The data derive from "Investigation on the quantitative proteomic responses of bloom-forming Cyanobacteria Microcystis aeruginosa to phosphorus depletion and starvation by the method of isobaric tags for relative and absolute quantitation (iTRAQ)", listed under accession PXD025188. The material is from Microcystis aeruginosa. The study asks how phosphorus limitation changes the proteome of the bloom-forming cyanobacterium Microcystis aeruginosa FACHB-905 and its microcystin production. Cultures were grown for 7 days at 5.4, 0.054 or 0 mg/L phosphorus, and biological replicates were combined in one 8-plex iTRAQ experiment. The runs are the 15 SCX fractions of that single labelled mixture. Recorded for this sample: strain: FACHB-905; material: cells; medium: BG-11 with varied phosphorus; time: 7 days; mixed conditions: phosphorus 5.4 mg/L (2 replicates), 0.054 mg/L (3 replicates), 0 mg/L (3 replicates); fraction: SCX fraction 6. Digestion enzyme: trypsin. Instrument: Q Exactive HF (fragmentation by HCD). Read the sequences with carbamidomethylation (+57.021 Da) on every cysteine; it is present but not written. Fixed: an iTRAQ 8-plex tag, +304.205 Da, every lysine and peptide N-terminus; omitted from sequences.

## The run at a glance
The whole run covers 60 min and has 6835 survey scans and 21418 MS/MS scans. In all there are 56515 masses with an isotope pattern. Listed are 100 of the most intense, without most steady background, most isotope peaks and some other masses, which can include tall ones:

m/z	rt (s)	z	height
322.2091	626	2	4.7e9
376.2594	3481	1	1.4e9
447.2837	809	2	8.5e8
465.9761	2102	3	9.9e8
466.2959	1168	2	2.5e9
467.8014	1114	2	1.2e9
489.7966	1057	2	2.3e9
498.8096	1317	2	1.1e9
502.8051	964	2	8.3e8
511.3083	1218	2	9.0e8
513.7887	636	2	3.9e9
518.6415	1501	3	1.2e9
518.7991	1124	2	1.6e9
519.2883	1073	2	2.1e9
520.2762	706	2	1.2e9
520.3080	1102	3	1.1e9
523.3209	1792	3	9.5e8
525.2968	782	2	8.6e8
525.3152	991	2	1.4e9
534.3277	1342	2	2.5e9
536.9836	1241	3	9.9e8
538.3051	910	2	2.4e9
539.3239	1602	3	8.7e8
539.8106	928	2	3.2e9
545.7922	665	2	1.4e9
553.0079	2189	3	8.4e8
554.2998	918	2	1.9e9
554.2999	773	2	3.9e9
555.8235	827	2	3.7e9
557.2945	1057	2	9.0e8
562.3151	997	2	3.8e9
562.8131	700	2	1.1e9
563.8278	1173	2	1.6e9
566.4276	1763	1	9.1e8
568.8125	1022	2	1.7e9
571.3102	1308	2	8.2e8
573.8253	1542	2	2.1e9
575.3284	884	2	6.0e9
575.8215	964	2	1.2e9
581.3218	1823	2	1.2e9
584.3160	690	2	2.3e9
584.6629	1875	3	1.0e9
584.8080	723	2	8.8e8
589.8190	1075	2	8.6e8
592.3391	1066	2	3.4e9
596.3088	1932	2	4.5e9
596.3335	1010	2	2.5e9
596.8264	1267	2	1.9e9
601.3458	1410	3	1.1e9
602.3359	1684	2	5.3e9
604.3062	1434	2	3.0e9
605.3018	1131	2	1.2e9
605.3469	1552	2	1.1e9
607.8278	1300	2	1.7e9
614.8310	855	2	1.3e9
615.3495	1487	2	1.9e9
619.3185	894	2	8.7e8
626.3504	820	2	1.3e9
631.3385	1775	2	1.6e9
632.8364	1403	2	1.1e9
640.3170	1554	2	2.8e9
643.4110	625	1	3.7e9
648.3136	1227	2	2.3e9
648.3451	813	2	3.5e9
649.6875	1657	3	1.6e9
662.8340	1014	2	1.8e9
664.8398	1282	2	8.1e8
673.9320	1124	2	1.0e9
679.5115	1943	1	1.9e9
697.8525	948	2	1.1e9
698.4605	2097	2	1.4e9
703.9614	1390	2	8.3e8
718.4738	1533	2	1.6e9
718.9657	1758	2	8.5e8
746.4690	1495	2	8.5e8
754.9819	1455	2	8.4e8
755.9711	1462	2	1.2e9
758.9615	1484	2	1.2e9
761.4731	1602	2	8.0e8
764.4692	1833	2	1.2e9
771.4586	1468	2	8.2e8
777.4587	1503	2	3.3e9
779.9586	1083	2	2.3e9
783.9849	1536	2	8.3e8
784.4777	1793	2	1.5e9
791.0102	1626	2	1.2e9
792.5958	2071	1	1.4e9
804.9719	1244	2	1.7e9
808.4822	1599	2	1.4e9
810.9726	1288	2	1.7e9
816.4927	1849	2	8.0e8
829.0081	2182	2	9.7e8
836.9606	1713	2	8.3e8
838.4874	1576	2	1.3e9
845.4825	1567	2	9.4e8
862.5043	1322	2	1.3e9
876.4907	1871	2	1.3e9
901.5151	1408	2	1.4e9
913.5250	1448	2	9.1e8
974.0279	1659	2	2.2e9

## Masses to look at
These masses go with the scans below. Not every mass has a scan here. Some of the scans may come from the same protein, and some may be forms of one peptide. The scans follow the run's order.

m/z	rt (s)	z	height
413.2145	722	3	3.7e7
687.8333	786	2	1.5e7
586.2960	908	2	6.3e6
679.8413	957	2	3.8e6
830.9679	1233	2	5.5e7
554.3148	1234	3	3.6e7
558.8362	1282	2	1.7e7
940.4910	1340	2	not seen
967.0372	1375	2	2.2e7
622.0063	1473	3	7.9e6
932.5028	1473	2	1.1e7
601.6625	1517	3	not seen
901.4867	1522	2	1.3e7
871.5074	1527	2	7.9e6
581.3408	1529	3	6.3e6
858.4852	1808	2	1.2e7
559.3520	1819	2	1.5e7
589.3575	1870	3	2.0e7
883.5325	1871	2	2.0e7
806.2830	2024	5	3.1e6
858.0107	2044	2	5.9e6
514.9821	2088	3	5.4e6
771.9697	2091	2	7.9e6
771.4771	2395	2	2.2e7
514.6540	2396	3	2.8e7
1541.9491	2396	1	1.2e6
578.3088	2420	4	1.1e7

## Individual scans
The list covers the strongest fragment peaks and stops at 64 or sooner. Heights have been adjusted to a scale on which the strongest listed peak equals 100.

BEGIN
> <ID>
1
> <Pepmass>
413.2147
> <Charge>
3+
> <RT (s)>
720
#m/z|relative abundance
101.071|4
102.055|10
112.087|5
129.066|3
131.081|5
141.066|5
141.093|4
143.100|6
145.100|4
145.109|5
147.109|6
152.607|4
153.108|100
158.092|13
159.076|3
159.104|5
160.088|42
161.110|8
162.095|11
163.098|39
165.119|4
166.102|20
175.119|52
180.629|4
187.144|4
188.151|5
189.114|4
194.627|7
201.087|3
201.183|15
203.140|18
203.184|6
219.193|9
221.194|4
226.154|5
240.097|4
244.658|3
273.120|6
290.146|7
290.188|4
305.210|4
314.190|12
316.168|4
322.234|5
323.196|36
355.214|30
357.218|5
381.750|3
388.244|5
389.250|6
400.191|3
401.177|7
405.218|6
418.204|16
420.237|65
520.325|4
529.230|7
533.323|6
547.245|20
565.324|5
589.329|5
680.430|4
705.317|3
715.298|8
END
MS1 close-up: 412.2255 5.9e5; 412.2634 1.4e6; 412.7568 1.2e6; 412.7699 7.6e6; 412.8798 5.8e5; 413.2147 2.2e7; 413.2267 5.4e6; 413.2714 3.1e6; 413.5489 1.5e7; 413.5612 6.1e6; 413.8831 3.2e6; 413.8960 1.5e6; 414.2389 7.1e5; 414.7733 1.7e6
Candidate peptides: {"DLSAEQDR": "95%"}
Protein: ATP synthase subunit b (atpF, B0JWU9)
Matched peaks:
| m/z | ion |
|---|---|
| 101.071 | imm. Q |
| 102.055 | imm. E |
| 112.087 | imm. R-NH3 |
| 158.092 | y1-NH3 |
| 175.119 | y1 |
| 273.120 | y2-NH3 |
| 290.146 | y2 |
| 305.210 | tag ion |
| 400.191 | y3-H2O |
| 401.177 | y3-NH3 |
| 418.204 | y3 |
| 420.237 | b1 |
| 529.230 | y4-H2O |
| 533.323 | b2 |
| 547.245 | y4 |
| 705.317 | y6 |

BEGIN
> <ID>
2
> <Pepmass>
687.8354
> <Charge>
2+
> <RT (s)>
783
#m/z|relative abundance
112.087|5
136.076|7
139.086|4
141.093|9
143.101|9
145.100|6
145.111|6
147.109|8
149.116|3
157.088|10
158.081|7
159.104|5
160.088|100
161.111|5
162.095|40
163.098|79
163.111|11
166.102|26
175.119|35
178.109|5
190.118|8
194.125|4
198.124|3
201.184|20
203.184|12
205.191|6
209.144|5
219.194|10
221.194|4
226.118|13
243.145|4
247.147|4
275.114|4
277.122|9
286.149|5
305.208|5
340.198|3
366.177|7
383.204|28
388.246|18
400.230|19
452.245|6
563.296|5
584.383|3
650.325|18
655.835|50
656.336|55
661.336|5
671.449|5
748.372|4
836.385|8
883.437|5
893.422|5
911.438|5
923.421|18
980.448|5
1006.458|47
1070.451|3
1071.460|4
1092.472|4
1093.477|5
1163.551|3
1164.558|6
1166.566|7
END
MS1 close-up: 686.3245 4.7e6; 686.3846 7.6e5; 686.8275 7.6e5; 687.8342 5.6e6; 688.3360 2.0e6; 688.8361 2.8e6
Candidate peptides: {"M(+15.99)SGESYPQR": "99%"}
Protein: ATP phosphoribosyltransferase regulatory subunit (hisZ, B0JS32)
Matched peaks:
| m/z | ion |
|---|---|
| 112.087 | imm. R-NH3 |
| 136.076 | imm. Y |
| 175.119 | y1 |
| 286.149 | y2-NH3 |
| 383.204 | y3-NH3 |
| 400.230 | y3 |
| 452.245 | b1 |
| 563.296 | y4 |
| 650.325 | y5 |
| 655.835 | p-CH4SO++ |
| 656.336 | p-CH4SO++ 13C |
| 748.372 | b5-CH4SO |
| 836.385 | y7 |
| 911.438 | b6-CH4SO |
| 923.421 | y8 |

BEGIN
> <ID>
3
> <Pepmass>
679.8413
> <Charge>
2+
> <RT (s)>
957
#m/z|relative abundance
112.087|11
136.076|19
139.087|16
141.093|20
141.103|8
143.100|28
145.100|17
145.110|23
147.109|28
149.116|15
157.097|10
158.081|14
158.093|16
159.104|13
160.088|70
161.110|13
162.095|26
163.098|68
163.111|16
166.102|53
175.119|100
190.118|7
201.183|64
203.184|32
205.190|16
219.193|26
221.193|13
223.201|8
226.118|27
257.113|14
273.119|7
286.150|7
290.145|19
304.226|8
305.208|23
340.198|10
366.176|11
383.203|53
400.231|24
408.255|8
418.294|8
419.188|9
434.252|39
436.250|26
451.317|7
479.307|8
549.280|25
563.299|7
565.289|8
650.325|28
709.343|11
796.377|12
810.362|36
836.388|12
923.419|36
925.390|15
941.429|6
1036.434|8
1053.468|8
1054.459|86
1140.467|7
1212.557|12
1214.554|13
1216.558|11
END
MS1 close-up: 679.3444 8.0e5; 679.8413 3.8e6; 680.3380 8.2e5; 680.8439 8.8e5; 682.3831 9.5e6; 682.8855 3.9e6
Compared with scan 2, the neutral mass is about 15.99 Da lighter. The peaks in common include scan 2's y1, y3, y4, y5, y7 and y8. Moved by the same mass: scan 2's b1 to 436.250.
Candidate peptides: {"MSGESYPQR": "90%"}
Protein: ATP phosphoribosyltransferase regulatory subunit (hisZ, B0JS32)
Matched peaks:
| m/z | ion |
|---|---|
| 112.087 | imm. R-NH3 |
| 136.076 | imm. Y |
| 158.093 | y1-NH3 |
| 175.119 | y1 |
| 286.150 | y2-NH3 |
| 383.203 | y3-NH3 |
| 400.231 | y3 |
| 408.255 | a1 |
| 436.250 | b1 |
| 563.299 | y4 |
| 650.325 | y5 |
| 709.343 | b4 |
| 796.377 | b5 |
| 836.388 | y7 |
| 923.419 | y8 |
| 941.429 | b6-H2O |

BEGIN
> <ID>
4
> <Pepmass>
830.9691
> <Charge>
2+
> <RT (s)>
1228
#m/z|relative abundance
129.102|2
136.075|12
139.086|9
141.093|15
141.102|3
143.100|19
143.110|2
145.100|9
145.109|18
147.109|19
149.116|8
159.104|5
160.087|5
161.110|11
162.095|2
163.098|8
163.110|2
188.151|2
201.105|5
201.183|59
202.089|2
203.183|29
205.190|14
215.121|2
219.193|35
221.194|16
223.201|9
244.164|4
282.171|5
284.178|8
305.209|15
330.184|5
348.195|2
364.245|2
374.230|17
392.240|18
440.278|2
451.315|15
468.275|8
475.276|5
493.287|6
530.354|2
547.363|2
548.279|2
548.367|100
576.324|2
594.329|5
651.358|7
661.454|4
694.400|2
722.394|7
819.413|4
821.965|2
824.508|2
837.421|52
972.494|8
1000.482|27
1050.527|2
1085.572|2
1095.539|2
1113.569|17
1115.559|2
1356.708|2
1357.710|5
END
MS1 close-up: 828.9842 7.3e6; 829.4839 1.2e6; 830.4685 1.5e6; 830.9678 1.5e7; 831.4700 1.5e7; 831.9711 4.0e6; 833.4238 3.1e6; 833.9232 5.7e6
Candidate peptides: {"STTGADYIPK": "99%"}
Protein: Uncharacterized protein (MAE_51340, B0JX69)
Matched peaks:
| m/z | ion |
|---|---|
| 136.075 | imm. Y |
| 305.209 | tag ion |
| 364.245 | a1 |
| 392.240 | b1 |
| 451.315 | y1 |
| 475.276 | b2-H2O |
| 493.287 | b2 |
| 530.354 | y2-H2O |
| 548.367 | y2 |
| 576.324 | b3-H2O |
| 594.329 | b3 |
| 651.358 | b4 |
| 661.454 | y3 |
| 694.400 | a5 |
| 722.394 | b5 |
| 819.413 | b6-H2O |
| 821.965 | p-H2O++ |
| 824.508 | y4 |
| 837.421 | b6 |
| 972.494 | a7 |
| 1000.482 | b7 |
| 1085.572 | a8 |
| 1095.539 | b8-H2O |
| 1113.569 | b8 |

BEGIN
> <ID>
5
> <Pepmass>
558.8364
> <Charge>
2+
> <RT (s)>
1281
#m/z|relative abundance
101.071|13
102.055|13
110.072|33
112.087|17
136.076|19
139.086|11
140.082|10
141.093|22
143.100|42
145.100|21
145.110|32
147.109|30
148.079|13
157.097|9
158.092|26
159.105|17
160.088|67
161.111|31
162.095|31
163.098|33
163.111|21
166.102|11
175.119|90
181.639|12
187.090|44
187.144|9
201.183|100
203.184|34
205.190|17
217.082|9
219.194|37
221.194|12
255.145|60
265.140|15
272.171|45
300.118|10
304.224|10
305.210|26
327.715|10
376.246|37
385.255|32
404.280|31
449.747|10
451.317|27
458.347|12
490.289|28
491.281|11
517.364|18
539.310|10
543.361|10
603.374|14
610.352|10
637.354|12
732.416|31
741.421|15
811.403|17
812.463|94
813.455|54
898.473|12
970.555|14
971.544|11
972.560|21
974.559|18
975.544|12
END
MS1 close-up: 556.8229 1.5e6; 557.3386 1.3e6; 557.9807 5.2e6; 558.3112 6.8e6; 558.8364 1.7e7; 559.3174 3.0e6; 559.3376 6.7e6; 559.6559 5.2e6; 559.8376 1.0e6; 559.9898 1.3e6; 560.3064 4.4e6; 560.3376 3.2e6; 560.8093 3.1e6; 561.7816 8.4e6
Candidate peptides: {"ANIEIPR": "98%"}
Protein: Chaperone protein ClpB (clpB, B0JQ24)
Matched peaks:
| m/z | ion |
|---|---|
| 102.055 | imm. E |
| 112.087 | imm. R-NH3 |
| 158.092 | y1-NH3 |
| 175.119 | y1 |
| 255.145 | y2-NH3 |
| 272.171 | y2 |
| 305.210 | tag ion |
| 376.246 | b1 |
| 385.255 | y3 |
| 490.289 | b2 |
| 603.374 | b3 |
| 610.352 | y5-NH3 |
| 732.416 | b4 |
| 741.421 | y6 |

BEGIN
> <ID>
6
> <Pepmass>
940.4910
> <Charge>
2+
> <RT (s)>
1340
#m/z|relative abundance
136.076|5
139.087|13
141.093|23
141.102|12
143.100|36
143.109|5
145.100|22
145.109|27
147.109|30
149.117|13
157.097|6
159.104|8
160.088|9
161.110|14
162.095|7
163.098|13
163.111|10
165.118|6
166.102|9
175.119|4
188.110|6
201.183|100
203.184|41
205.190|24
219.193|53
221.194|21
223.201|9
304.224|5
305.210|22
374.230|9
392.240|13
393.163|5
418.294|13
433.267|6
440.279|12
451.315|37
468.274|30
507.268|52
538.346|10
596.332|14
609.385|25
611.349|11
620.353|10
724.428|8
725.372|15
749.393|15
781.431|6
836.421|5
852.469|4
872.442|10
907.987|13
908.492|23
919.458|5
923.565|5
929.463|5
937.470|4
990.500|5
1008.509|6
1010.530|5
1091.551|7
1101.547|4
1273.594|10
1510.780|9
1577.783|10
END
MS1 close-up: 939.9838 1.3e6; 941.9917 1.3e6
Candidate peptides: {"SDIESTAM(+15.99)LCK selected as M+1": "99%"}
Protein: Glycine--tRNA ligase beta subunit (glyS, B0JVW9)
Matched peaks:
| m/z | ion |
|---|---|
| 305.210 | tag ion |
| 392.240 | b1 |
| 451.315 | y1 |
| 507.268 | b2 |
| 611.349 | y2 |
| 620.353 | b3 |
| 724.428 | y3 |
| 749.393 | b4 |
| 836.421 | b5 |
| 907.987 | p-CH4SO++ |
| 908.492 | p-CH4SO++ 13C |
| 919.458 | b6-H2O |
| 937.470 | b6 |
| 990.500 | b7-H2O |
| 1008.509 | b7 |
| 1091.551 | b8-CH4SO |

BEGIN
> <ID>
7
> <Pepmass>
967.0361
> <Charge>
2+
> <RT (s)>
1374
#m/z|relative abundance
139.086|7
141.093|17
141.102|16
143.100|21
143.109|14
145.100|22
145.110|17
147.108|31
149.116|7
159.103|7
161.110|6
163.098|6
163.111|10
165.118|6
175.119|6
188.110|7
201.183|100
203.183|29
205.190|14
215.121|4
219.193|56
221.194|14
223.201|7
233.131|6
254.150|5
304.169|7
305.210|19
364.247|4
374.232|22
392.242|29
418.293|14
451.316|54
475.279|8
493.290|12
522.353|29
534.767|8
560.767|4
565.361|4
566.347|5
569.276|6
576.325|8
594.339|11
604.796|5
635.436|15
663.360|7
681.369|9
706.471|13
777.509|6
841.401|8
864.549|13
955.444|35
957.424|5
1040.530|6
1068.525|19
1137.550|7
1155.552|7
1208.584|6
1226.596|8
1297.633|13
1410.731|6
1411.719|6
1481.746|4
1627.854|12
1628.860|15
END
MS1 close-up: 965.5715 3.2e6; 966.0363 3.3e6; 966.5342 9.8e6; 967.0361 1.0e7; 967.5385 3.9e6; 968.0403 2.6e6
Candidate peptides: {"STTSCNISAALAK selected as M+1": "99%"}
Protein: Light-independent protochlorophyllide reductase iron-sulfur ATP-binding protein (chlL, B0JVB1)
Matched peaks:
| m/z | ion |
|---|---|
| 305.210 | tag ion |
| 364.247 | a1 |
| 392.242 | b1 |
| 451.316 | y1 |
| 475.279 | b2-H2O |
| 493.290 | b2 |
| 522.353 | y2 |
| 566.347 | a3 |
| 576.325 | b3-H2O |
| 594.339 | b3 |
| 635.436 | y3 |
| 663.360 | b4-H2O |
| 681.369 | b4 |
| 706.471 | y4 |
| 777.509 | y5 |
| 841.401 | b5 |
| 864.549 | y6 |
| 955.444 | b6 |
| 1040.530 | a7 |
| 1068.525 | b7 |
| 1137.550 | b8-H2O |
| 1155.552 | b8 |
| 1208.584 | b9-H2O |
| 1226.596 | b9 |
| 1297.633 | b10 |
| 1410.731 | b11 |
| 1481.746 | b12 |

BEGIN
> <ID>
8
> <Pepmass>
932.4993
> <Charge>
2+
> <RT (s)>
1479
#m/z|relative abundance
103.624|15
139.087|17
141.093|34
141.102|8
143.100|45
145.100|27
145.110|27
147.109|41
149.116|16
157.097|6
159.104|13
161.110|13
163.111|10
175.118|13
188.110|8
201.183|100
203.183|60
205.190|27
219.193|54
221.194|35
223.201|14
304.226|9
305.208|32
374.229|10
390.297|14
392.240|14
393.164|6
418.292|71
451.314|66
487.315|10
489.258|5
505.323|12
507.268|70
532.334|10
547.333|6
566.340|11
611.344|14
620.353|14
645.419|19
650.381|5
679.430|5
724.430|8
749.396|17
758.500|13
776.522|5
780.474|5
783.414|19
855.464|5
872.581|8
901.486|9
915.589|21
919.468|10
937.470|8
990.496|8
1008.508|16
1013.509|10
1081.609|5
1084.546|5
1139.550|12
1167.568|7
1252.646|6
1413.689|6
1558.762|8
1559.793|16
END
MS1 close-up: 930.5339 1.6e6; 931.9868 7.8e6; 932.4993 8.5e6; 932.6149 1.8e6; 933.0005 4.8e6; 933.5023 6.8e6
Candidate peptides: {"SDIESTAMLCK selected as M+1": "99%"}
Protein: Glycine--tRNA ligase beta subunit (glyS, B0JVW9)
Matched peaks:
| m/z | ion |
|---|---|
| 305.208 | tag ion |
| 392.240 | b1 |
| 451.314 | y1 |
| 489.258 | b2-H2O |
| 507.268 | b2 |
| 611.344 | y2 |
| 620.353 | b3 |
| 724.430 | y3 |
| 749.396 | b4 |
| 855.464 | y4 |
| 919.468 | b6-H2O |
| 937.470 | b6 |
| 990.496 | b7-H2O |
| 1008.508 | b7 |
| 1139.550 | b8 |
| 1252.646 | b9 |

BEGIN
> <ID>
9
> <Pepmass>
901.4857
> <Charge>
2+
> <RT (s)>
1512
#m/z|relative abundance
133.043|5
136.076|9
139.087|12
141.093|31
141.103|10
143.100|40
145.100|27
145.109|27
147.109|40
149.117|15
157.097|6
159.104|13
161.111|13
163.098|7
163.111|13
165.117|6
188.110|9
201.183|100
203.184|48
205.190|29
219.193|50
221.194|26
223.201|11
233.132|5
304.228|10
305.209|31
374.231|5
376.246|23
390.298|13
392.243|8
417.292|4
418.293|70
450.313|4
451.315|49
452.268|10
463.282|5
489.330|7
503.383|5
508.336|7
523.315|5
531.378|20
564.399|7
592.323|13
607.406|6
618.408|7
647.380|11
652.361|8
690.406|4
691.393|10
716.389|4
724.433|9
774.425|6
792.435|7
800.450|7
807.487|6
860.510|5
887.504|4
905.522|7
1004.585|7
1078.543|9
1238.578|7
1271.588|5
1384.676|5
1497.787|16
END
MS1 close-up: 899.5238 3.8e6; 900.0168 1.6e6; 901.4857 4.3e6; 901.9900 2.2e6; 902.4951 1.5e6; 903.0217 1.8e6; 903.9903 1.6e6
Candidate peptides: {"LLSGCQDCLK": "99%"}
Protein: 6,7-dimethyl-8-ribityllumazine synthase (ribH, B0JLM0)
Matched peaks:
| m/z | ion |
|---|---|
| 133.043 | imm. C(cam) |
| 305.209 | tag ion |
| 390.298 | a1 |
| 418.293 | b1 |
| 451.315 | y1 |
| 503.383 | a2 |
| 531.378 | b2 |
| 564.399 | y2 |
| 618.408 | b3 |
| 724.433 | y3 |
| 1078.543 | b7 |
| 1238.578 | b8 |
| 1271.588 | y8 |
| 1384.676 | y9 |

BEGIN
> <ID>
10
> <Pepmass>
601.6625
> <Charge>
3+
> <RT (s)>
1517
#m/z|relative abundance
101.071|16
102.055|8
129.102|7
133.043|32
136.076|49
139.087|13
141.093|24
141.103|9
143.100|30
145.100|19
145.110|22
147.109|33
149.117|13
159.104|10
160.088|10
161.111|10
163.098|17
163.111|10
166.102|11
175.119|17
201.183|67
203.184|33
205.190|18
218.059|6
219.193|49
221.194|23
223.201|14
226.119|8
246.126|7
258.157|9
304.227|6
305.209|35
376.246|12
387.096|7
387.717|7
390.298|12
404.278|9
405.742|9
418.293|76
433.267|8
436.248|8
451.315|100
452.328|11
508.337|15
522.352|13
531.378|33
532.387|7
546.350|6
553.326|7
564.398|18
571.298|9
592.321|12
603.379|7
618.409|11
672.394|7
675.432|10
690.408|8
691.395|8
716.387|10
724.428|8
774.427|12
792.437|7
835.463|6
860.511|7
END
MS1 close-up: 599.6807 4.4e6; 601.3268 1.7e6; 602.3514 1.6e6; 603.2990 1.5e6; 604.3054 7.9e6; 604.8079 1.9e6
Candidate peptides: {"LLSGCQDCLK selected as M+1": "98%"}
Protein: 6,7-dimethyl-8-ribityllumazine synthase (ribH, B0JLM0)
Matched peaks:
| m/z | ion |
|---|---|
| 101.071 | imm. Q |
| 133.043 | imm. C(cam) |
| 305.209 | tag ion |
| 390.298 | a1 |
| 418.293 | b1 |
| 451.315 | y1 |
| 531.378 | b2 |
| 564.398 | y2 |
| 618.409 | b3 |
| 675.432 | b4 |
| 724.428 | y3 |
| 835.463 | b5 |

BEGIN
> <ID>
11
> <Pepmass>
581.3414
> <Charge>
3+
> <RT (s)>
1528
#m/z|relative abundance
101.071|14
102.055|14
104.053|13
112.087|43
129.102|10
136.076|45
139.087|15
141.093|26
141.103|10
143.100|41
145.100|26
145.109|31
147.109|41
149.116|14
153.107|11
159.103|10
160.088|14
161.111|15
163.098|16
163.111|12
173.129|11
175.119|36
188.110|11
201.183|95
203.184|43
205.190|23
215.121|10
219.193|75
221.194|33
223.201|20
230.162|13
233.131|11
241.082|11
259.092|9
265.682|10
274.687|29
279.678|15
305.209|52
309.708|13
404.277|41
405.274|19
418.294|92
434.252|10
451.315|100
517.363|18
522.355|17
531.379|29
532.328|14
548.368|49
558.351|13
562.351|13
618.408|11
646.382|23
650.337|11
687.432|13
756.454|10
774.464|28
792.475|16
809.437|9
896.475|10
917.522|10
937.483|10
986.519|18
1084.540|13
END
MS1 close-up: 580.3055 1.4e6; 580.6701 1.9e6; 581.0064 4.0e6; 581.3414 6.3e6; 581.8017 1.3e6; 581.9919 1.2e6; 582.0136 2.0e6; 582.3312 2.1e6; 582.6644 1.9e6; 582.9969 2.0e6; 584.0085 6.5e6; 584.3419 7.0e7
Candidate peptides: {"LLSSSIQEEK": "98%"}
Protein: SWIM-type domain-containing protein (MAE_03380, B0JMZ6)
Matched peaks:
| m/z | ion |
|---|---|
| 101.071 | imm. Q |
| 102.055 | imm. E |
| 305.209 | tag ion |
| 418.294 | b1 |
| 451.315 | y1 |
| 531.379 | b2 |
| 562.351 | y2-H2O |
| 618.408 | b3 |
| 687.432 | b4-H2O |
| 774.464 | b5-H2O |
| 792.475 | b5 |

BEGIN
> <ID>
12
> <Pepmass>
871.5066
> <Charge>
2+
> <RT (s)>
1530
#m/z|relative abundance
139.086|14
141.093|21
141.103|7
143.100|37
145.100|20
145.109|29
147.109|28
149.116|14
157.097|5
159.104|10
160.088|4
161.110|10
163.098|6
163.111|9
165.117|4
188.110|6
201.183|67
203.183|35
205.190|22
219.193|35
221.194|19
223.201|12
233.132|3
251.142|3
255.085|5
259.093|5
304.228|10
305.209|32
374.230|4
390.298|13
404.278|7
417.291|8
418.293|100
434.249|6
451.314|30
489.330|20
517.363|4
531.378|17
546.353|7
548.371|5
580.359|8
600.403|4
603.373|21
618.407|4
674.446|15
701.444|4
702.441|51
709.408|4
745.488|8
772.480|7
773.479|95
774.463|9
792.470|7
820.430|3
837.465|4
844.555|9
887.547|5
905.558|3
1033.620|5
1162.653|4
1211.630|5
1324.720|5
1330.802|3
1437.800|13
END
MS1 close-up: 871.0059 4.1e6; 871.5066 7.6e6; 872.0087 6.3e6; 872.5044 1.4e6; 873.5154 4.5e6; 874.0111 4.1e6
Same neutral mass as scan 11, in a different charge state and at about the same time. Shared peaks include that scan's b1, b2, b3, b5 and y1.
Candidate peptides: {"LLSSSIQEEK": "99%"}
Protein: SWIM-type domain-containing protein (MAE_03380, B0JMZ6)
Matched peaks:
| m/z | ion |
|---|---|
| 305.209 | tag ion |
| 390.298 | a1 |
| 418.293 | b1 |
| 451.314 | y1 |
| 531.378 | b2 |
| 580.359 | y2 |
| 600.403 | b3-H2O |
| 618.407 | b3 |
| 709.408 | y3 |
| 774.463 | b5-H2O |
| 792.470 | b5 |
| 820.430 | y4-NH3 |
| 837.465 | y4 |
| 887.547 | b6-H2O |
| 905.558 | b6 |
| 1033.620 | b7 |
| 1162.653 | b8 |
| 1211.630 | y8 |
| 1324.720 | y9 |

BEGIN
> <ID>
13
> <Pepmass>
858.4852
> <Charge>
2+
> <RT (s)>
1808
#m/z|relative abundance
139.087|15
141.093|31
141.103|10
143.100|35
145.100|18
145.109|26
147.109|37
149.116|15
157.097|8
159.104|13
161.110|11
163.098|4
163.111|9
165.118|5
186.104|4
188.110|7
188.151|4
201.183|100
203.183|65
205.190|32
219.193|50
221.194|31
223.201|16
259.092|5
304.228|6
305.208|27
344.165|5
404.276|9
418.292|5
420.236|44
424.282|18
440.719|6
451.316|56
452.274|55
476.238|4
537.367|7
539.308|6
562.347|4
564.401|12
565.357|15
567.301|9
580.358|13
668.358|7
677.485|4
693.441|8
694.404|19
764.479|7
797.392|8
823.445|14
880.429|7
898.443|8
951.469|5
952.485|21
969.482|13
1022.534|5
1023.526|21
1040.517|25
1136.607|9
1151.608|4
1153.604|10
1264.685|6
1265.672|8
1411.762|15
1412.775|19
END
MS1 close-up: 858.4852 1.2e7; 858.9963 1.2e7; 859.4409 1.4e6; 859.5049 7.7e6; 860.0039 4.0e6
Candidate peptides: {"FLEEEAIEK": "99%"}
Protein: DUF2488 family protein (MAE_23930, B0JH63)
Matched peaks:
| m/z | ion |
|---|---|
| 305.208 | tag ion |
| 424.282 | a1 |
| 451.316 | y1 |
| 452.274 | b1 |
| 537.367 | a2 |
| 562.347 | y2-H2O |
| 565.357 | b2 |
| 567.301 | y7-H2O++ |
| 580.358 | y2 |
| 693.441 | y3 |
| 694.404 | b3 |
| 764.479 | y4 |
| 823.445 | b4 |
| 952.485 | b5 |
| 1023.526 | b6 |
| 1136.607 | b7 |
| 1151.608 | y7 |
| 1264.685 | y8 |

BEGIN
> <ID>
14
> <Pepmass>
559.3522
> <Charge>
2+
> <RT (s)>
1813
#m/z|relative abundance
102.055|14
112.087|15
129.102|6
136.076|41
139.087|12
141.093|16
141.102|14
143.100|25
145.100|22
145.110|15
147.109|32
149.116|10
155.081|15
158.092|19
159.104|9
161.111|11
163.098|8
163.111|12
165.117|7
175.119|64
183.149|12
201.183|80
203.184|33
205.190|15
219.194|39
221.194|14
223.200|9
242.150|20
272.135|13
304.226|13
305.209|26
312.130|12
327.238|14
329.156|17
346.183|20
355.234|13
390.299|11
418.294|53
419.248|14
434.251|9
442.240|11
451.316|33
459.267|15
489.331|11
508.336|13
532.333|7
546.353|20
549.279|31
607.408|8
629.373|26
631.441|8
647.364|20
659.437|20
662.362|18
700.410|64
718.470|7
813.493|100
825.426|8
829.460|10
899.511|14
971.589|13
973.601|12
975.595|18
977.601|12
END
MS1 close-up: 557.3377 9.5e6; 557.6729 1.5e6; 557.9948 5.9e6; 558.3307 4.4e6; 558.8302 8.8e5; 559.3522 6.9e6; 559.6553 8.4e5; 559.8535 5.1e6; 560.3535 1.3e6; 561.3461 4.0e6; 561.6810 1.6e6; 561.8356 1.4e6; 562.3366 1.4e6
Candidate peptides: {"LAGLIGNR": "98%"}
Protein: Light-independent protochlorophyllide reductase iron-sulfur ATP-binding protein (chlL, B0JVB1)
Matched peaks:
| m/z | ion |
|---|---|
| 112.087 | imm. R-NH3 |
| 158.092 | y1-NH3 |
| 175.119 | y1 |
| 242.150 | internal AGL |
| 272.135 | y2-NH3 |
| 329.156 | y3-NH3 |
| 346.183 | y3 |
| 355.234 | internal AGLI |
| 390.299 | a1 |
| 418.294 | b1 |
| 442.240 | y4-NH3 |
| 459.267 | y4 |
| 489.331 | b2 |
| 546.353 | b3 |
| 629.373 | y6 |
| 631.441 | a4 |
| 659.437 | b4 |
| 700.410 | y7 |

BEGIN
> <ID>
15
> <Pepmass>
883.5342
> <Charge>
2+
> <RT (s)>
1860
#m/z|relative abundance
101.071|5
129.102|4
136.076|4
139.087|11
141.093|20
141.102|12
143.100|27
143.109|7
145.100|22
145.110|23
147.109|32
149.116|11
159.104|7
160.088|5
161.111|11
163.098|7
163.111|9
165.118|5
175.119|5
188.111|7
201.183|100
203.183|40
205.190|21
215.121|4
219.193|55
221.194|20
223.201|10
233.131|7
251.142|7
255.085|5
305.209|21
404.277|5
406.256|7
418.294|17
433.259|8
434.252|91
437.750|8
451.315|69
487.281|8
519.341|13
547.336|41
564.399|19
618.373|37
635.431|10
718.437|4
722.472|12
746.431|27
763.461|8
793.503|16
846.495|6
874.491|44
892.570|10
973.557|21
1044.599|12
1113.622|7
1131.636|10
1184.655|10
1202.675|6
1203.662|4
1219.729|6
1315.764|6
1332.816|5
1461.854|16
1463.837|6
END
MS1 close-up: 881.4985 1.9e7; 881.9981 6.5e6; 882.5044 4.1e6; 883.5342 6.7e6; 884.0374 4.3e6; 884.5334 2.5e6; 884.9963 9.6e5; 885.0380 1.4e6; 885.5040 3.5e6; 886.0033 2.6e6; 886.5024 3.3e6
Candidate peptides: {"ELAQQVASAIK": "99%"}
Protein: RNA helicase (MAE_28960, B0JJS6)
Matched peaks:
| m/z | ion |
|---|---|
| 101.071 | imm. Q |
| 305.209 | tag ion |
| 406.256 | a1 |
| 434.252 | b1 |
| 451.315 | y1 |
| 519.341 | a2 |
| 547.336 | b2 |
| 564.399 | y2 |
| 618.373 | b3 |
| 635.431 | y3 |
| 718.437 | a4 |
| 722.472 | y4 |
| 746.431 | b4 |
| 793.503 | y5 |
| 846.495 | a5 |
| 874.491 | b5 |
| 892.570 | y6 |
| 973.557 | b6 |
| 1044.599 | b7 |
| 1113.622 | b8-H2O |
| 1131.636 | b8 |
| 1184.655 | b9-H2O |
| 1202.675 | b9 |
| 1219.729 | y9 |
| 1315.764 | b10 |
| 1332.816 | y10 |

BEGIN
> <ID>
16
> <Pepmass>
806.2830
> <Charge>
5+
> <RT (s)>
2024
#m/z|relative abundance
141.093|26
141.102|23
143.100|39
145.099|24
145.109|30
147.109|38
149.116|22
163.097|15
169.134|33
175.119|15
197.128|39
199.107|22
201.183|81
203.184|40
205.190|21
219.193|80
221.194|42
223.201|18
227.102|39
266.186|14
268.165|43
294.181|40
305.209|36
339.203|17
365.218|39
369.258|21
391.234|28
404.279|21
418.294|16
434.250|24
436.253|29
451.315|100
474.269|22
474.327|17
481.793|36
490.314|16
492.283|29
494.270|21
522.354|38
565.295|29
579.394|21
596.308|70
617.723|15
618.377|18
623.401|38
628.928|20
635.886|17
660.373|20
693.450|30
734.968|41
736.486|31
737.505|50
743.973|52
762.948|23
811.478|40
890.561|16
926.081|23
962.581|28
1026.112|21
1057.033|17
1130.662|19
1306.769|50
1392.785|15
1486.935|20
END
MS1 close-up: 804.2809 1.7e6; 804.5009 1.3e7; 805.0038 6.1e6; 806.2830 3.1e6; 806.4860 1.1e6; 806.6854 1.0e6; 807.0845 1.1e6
Candidate peptides: {"KPLPIVETPPVAAEPVAAPPPVTPSPELTAK selected as M+1": "90%"}
Protein: Uncharacterized protein (MAE_51340, B0JX69)
Matched peaks:
| m/z | ion |
|---|---|
| 268.165 | internal PVA |
| 294.181 | internal PPV |
| 305.209 | tag ion |
| 339.203 | internal PVAA |
| 365.218 | internal PPVA |
| 369.258 | b1++ |
| 391.234 | internal PPPV |
| 436.253 | internal PPVAA |
| 451.315 | y1 |
| 474.327 | b3++ |
| 481.793 | y6++ |
| 492.283 | internal PPPVT |
| 522.354 | y2 |
| 565.295 | internal PPVAAE |
| 579.394 | b5++ |
| 623.401 | y3 |
| 628.928 | b6++ |
| 693.450 | b7++ |
| 734.968 | b8-H2O++ |
| 736.486 | y4 |
| 737.505 | b1 |
| 743.973 | b8++ |
| 890.561 | b11++ |
| 926.081 | b12++ |
| 962.581 | y6 |
| 1026.112 | b14++ |
| 1486.935 | b8 |

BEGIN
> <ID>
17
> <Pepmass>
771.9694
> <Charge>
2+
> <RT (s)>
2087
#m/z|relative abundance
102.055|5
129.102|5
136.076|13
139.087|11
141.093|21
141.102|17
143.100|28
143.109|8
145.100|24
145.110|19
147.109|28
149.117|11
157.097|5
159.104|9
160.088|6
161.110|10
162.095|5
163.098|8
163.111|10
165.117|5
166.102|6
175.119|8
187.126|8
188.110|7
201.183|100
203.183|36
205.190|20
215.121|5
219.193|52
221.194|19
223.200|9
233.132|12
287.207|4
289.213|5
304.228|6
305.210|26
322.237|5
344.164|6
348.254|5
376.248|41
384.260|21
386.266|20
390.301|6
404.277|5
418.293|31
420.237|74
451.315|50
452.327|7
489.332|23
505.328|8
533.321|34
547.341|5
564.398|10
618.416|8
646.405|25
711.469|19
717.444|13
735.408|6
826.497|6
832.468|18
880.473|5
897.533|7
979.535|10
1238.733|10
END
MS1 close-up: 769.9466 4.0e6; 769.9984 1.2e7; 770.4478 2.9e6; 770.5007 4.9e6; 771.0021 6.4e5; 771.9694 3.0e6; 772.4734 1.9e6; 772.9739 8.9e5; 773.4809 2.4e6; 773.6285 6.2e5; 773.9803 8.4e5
Candidate peptides: {"DLIAN(+0.98)FLK": "99%"}
Protein: RNA helicase (MAE_28960, B0JJS6)
Matched peaks:
| m/z | ion |
|---|---|
| 305.210 | tag ion |
| 420.237 | b1 |
| 451.315 | y1 |
| 505.328 | a2 |
| 533.321 | b2 |
| 564.398 | y2 |
| 618.416 | a3 |
| 646.405 | b3 |
| 711.469 | y3 |
| 717.444 | b4 |
| 826.497 | y4 |
| 832.468 | b5 |
| 897.533 | y5 |
| 979.535 | b6 |

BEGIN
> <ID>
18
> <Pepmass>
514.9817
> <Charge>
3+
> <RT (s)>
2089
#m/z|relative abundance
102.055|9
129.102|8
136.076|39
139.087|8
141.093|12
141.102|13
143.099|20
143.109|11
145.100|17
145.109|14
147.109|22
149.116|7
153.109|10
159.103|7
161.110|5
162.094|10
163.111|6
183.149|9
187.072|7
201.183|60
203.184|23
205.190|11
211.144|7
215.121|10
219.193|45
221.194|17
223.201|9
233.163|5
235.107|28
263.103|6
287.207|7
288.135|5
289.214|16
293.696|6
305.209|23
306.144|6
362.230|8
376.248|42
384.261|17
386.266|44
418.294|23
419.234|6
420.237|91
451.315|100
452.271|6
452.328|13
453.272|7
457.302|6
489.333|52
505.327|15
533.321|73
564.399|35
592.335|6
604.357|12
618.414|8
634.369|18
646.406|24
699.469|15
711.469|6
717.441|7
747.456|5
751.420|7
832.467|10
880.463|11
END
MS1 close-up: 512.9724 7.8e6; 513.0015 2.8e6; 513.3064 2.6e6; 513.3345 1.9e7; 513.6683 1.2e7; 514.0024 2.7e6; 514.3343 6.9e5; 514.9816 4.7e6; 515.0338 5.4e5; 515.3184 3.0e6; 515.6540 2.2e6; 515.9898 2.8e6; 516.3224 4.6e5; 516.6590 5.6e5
The same neutral mass as scan 17, at another charge and at about the same time. Recurring here: that scan's b1, b2, b3, b4, b5, y1, y2 and y3.
Candidate peptides: {"DLIAN(+0.98)FLK": "99%"}
Protein: RNA helicase (MAE_28960, B0JJS6)
Matched peaks:
| m/z | ion |
|---|---|
| 305.209 | tag ion |
| 420.237 | b1 |
| 451.315 | y1 |
| 505.327 | a2 |
| 533.321 | b2 |
| 564.399 | y2 |
| 618.414 | a3 |
| 646.406 | b3 |
| 711.469 | y3 |
| 717.441 | b4 |
| 832.467 | b5 |

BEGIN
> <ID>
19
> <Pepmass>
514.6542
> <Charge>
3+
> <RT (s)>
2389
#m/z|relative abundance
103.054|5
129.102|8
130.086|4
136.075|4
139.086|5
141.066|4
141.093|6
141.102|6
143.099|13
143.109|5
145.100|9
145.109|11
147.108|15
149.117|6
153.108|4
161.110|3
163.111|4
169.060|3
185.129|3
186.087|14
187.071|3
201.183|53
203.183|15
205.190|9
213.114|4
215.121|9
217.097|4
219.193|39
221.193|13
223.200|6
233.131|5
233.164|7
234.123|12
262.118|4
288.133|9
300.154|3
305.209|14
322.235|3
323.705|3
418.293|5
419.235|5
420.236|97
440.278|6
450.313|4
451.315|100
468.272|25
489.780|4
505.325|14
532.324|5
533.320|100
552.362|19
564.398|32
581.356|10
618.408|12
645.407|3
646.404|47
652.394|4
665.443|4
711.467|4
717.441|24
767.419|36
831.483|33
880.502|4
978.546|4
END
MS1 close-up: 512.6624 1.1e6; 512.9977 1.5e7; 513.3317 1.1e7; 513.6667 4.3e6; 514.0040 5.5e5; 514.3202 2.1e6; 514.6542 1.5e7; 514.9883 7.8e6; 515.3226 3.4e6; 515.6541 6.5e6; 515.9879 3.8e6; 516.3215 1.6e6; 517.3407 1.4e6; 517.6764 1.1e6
Relative to scan 18, the neutral mass is about 0.98 Da lighter. Shared peaks include that scan's b1, b2, b3, b4, y1, y2 and y3. Moved by the same mass: that scan's b5 to 831.483.
Candidate peptides: {"DLIANFLK": "99%"}
Protein: RNA helicase (MAE_28960, B0JJS6)
Matched peaks:
| m/z | ion |
|---|---|
| 185.129 | internal IA |
| 186.087 | internal AN |
| 234.123 | internal NF-CO |
| 262.118 | internal NF |
| 305.209 | tag ion |
| 420.236 | b1 |
| 451.315 | y1 |
| 533.320 | b2 |
| 564.398 | y2 |
| 618.408 | a3 |
| 646.404 | b3 |
| 711.467 | y3 |
| 717.441 | b4 |
| 831.483 | b5 |
| 978.546 | b6 |

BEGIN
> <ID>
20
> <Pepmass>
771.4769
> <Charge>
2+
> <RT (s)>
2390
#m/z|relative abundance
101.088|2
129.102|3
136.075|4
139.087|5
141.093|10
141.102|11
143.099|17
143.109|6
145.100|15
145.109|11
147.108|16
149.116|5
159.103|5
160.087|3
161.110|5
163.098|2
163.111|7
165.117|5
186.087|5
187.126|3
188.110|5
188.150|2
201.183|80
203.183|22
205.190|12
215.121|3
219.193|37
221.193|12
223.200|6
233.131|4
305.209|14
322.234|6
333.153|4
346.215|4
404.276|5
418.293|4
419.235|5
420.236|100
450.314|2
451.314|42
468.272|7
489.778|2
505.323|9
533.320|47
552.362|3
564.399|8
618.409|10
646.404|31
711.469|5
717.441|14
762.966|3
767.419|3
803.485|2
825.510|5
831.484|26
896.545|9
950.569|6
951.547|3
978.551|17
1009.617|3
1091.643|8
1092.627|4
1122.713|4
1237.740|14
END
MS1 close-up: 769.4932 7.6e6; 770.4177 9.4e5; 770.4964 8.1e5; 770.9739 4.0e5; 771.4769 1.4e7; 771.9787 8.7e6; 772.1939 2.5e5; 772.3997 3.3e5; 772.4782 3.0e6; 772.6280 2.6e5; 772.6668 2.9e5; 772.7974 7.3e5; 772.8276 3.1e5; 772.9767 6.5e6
The same neutral mass as scan 19, in a different charge state and at about the same time. Shared peaks include that scan's b2, b3, b4, b5, b6, y1, y2 and y3.
Candidate peptides: {"DLIANFLK": "99%"}
Protein: RNA helicase (MAE_28960, B0JJS6)
Matched peaks:
| m/z | ion |
|---|---|
| 186.087 | internal AN |
| 305.209 | tag ion |
| 333.153 | internal ANF |
| 420.236 | b1 |
| 451.314 | y1 |
| 505.323 | y6++ |
| 533.320 | b2 |
| 564.399 | y2 |
| 618.409 | a3 |
| 646.404 | b3 |
| 711.469 | y3 |
| 717.441 | b4 |
| 762.966 | p-NH3++ |
| 803.485 | a5 |
| 825.510 | y4 |
| 831.484 | b5 |
| 896.545 | y5 |
| 978.551 | b6 |
| 1091.643 | b7 |
| 1122.713 | y7 |

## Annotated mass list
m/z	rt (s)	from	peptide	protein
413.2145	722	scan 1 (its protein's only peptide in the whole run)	DLSAEQDR	atpF (rests on one peptide)
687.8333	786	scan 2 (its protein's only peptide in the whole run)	M(+15.99)SGESYPQR	hisZ (rests on one peptide)
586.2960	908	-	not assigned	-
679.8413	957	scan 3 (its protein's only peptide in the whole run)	MSGESYPQR	hisZ (rests on one peptide)
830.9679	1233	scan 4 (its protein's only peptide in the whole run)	STTGADYIPK	Uncharacterized protein (B0JX69) (rests on one peptide)
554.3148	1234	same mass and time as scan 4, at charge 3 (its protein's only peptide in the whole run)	STTGADYIPK	Uncharacterized protein (B0JX69) (rests on one peptide)
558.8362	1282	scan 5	ANIEIPR	clpB
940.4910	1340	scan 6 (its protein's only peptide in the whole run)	SDIESTAM(+15.99)LCK selected as M+1	glyS (rests on one peptide)
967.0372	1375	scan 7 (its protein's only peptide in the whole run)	STTSCNISAALAK selected as M+1	chlL (rests on one peptide)
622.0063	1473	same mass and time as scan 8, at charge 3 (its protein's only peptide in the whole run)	SDIESTAMLCK selected as M+1	glyS (rests on one peptide)
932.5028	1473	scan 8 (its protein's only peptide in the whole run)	SDIESTAMLCK selected as M+1	glyS (rests on one peptide)
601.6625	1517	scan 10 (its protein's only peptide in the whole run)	LLSGCQDCLK selected as M+1	ribH (rests on one peptide)
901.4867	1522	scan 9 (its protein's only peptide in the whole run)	LLSGCQDCLK	ribH (rests on one peptide)
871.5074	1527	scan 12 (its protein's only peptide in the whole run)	LLSSSIQEEK	SWIM-type domain-containing protein (B0JMZ6) (rests on one peptide)
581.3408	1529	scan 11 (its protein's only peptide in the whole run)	LLSSSIQEEK	SWIM-type domain-containing protein (B0JMZ6) (rests on one peptide)
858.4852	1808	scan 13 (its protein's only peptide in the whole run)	FLEEEAIEK	DUF2488 family protein (B0JH63) (rests on one peptide)
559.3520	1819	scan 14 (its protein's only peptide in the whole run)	LAGLIGNR	chlL (rests on one peptide)
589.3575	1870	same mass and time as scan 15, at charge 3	ELAQQVASAIK	RNA helicase (B0JJS6)
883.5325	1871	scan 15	ELAQQVASAIK	RNA helicase (B0JJS6)
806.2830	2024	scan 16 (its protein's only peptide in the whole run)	KPLPIVETPPVAAEPVAAPPPVTPSPELTAK selected as M+1	Uncharacterized protein (B0JX69) (rests on one peptide)
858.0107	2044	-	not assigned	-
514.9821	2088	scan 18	DLIAN(+0.98)FLK	RNA helicase (B0JJS6)
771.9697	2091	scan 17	DLIAN(+0.98)FLK	RNA helicase (B0JJS6)
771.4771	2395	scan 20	DLIANFLK	RNA helicase (B0JJS6)
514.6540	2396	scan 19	DLIANFLK	RNA helicase (B0JJS6)
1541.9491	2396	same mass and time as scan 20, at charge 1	DLIANFLK	RNA helicase (B0JJS6)
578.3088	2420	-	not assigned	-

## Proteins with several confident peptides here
- Scans 4 and 16: 2 peptides of Uncharacterized protein (MAE_51340, B0JX69). These scans cover residues 22-62 of its 104 residues.
- Scans 7 and 14: 2 peptides of Light-independent protochlorophyllide reductase iron-sulfur ATP-binding protein (chlL, B0JVB1). These scans cover residues 16-28 and 176-183 of its 289 residues.
- Scans 15, 17, 18, 19 and 20: 2 peptides of RNA helicase (MAE_28960, B0JJS6). These scans cover residues 82-92 and 192-199 of its 479 residues.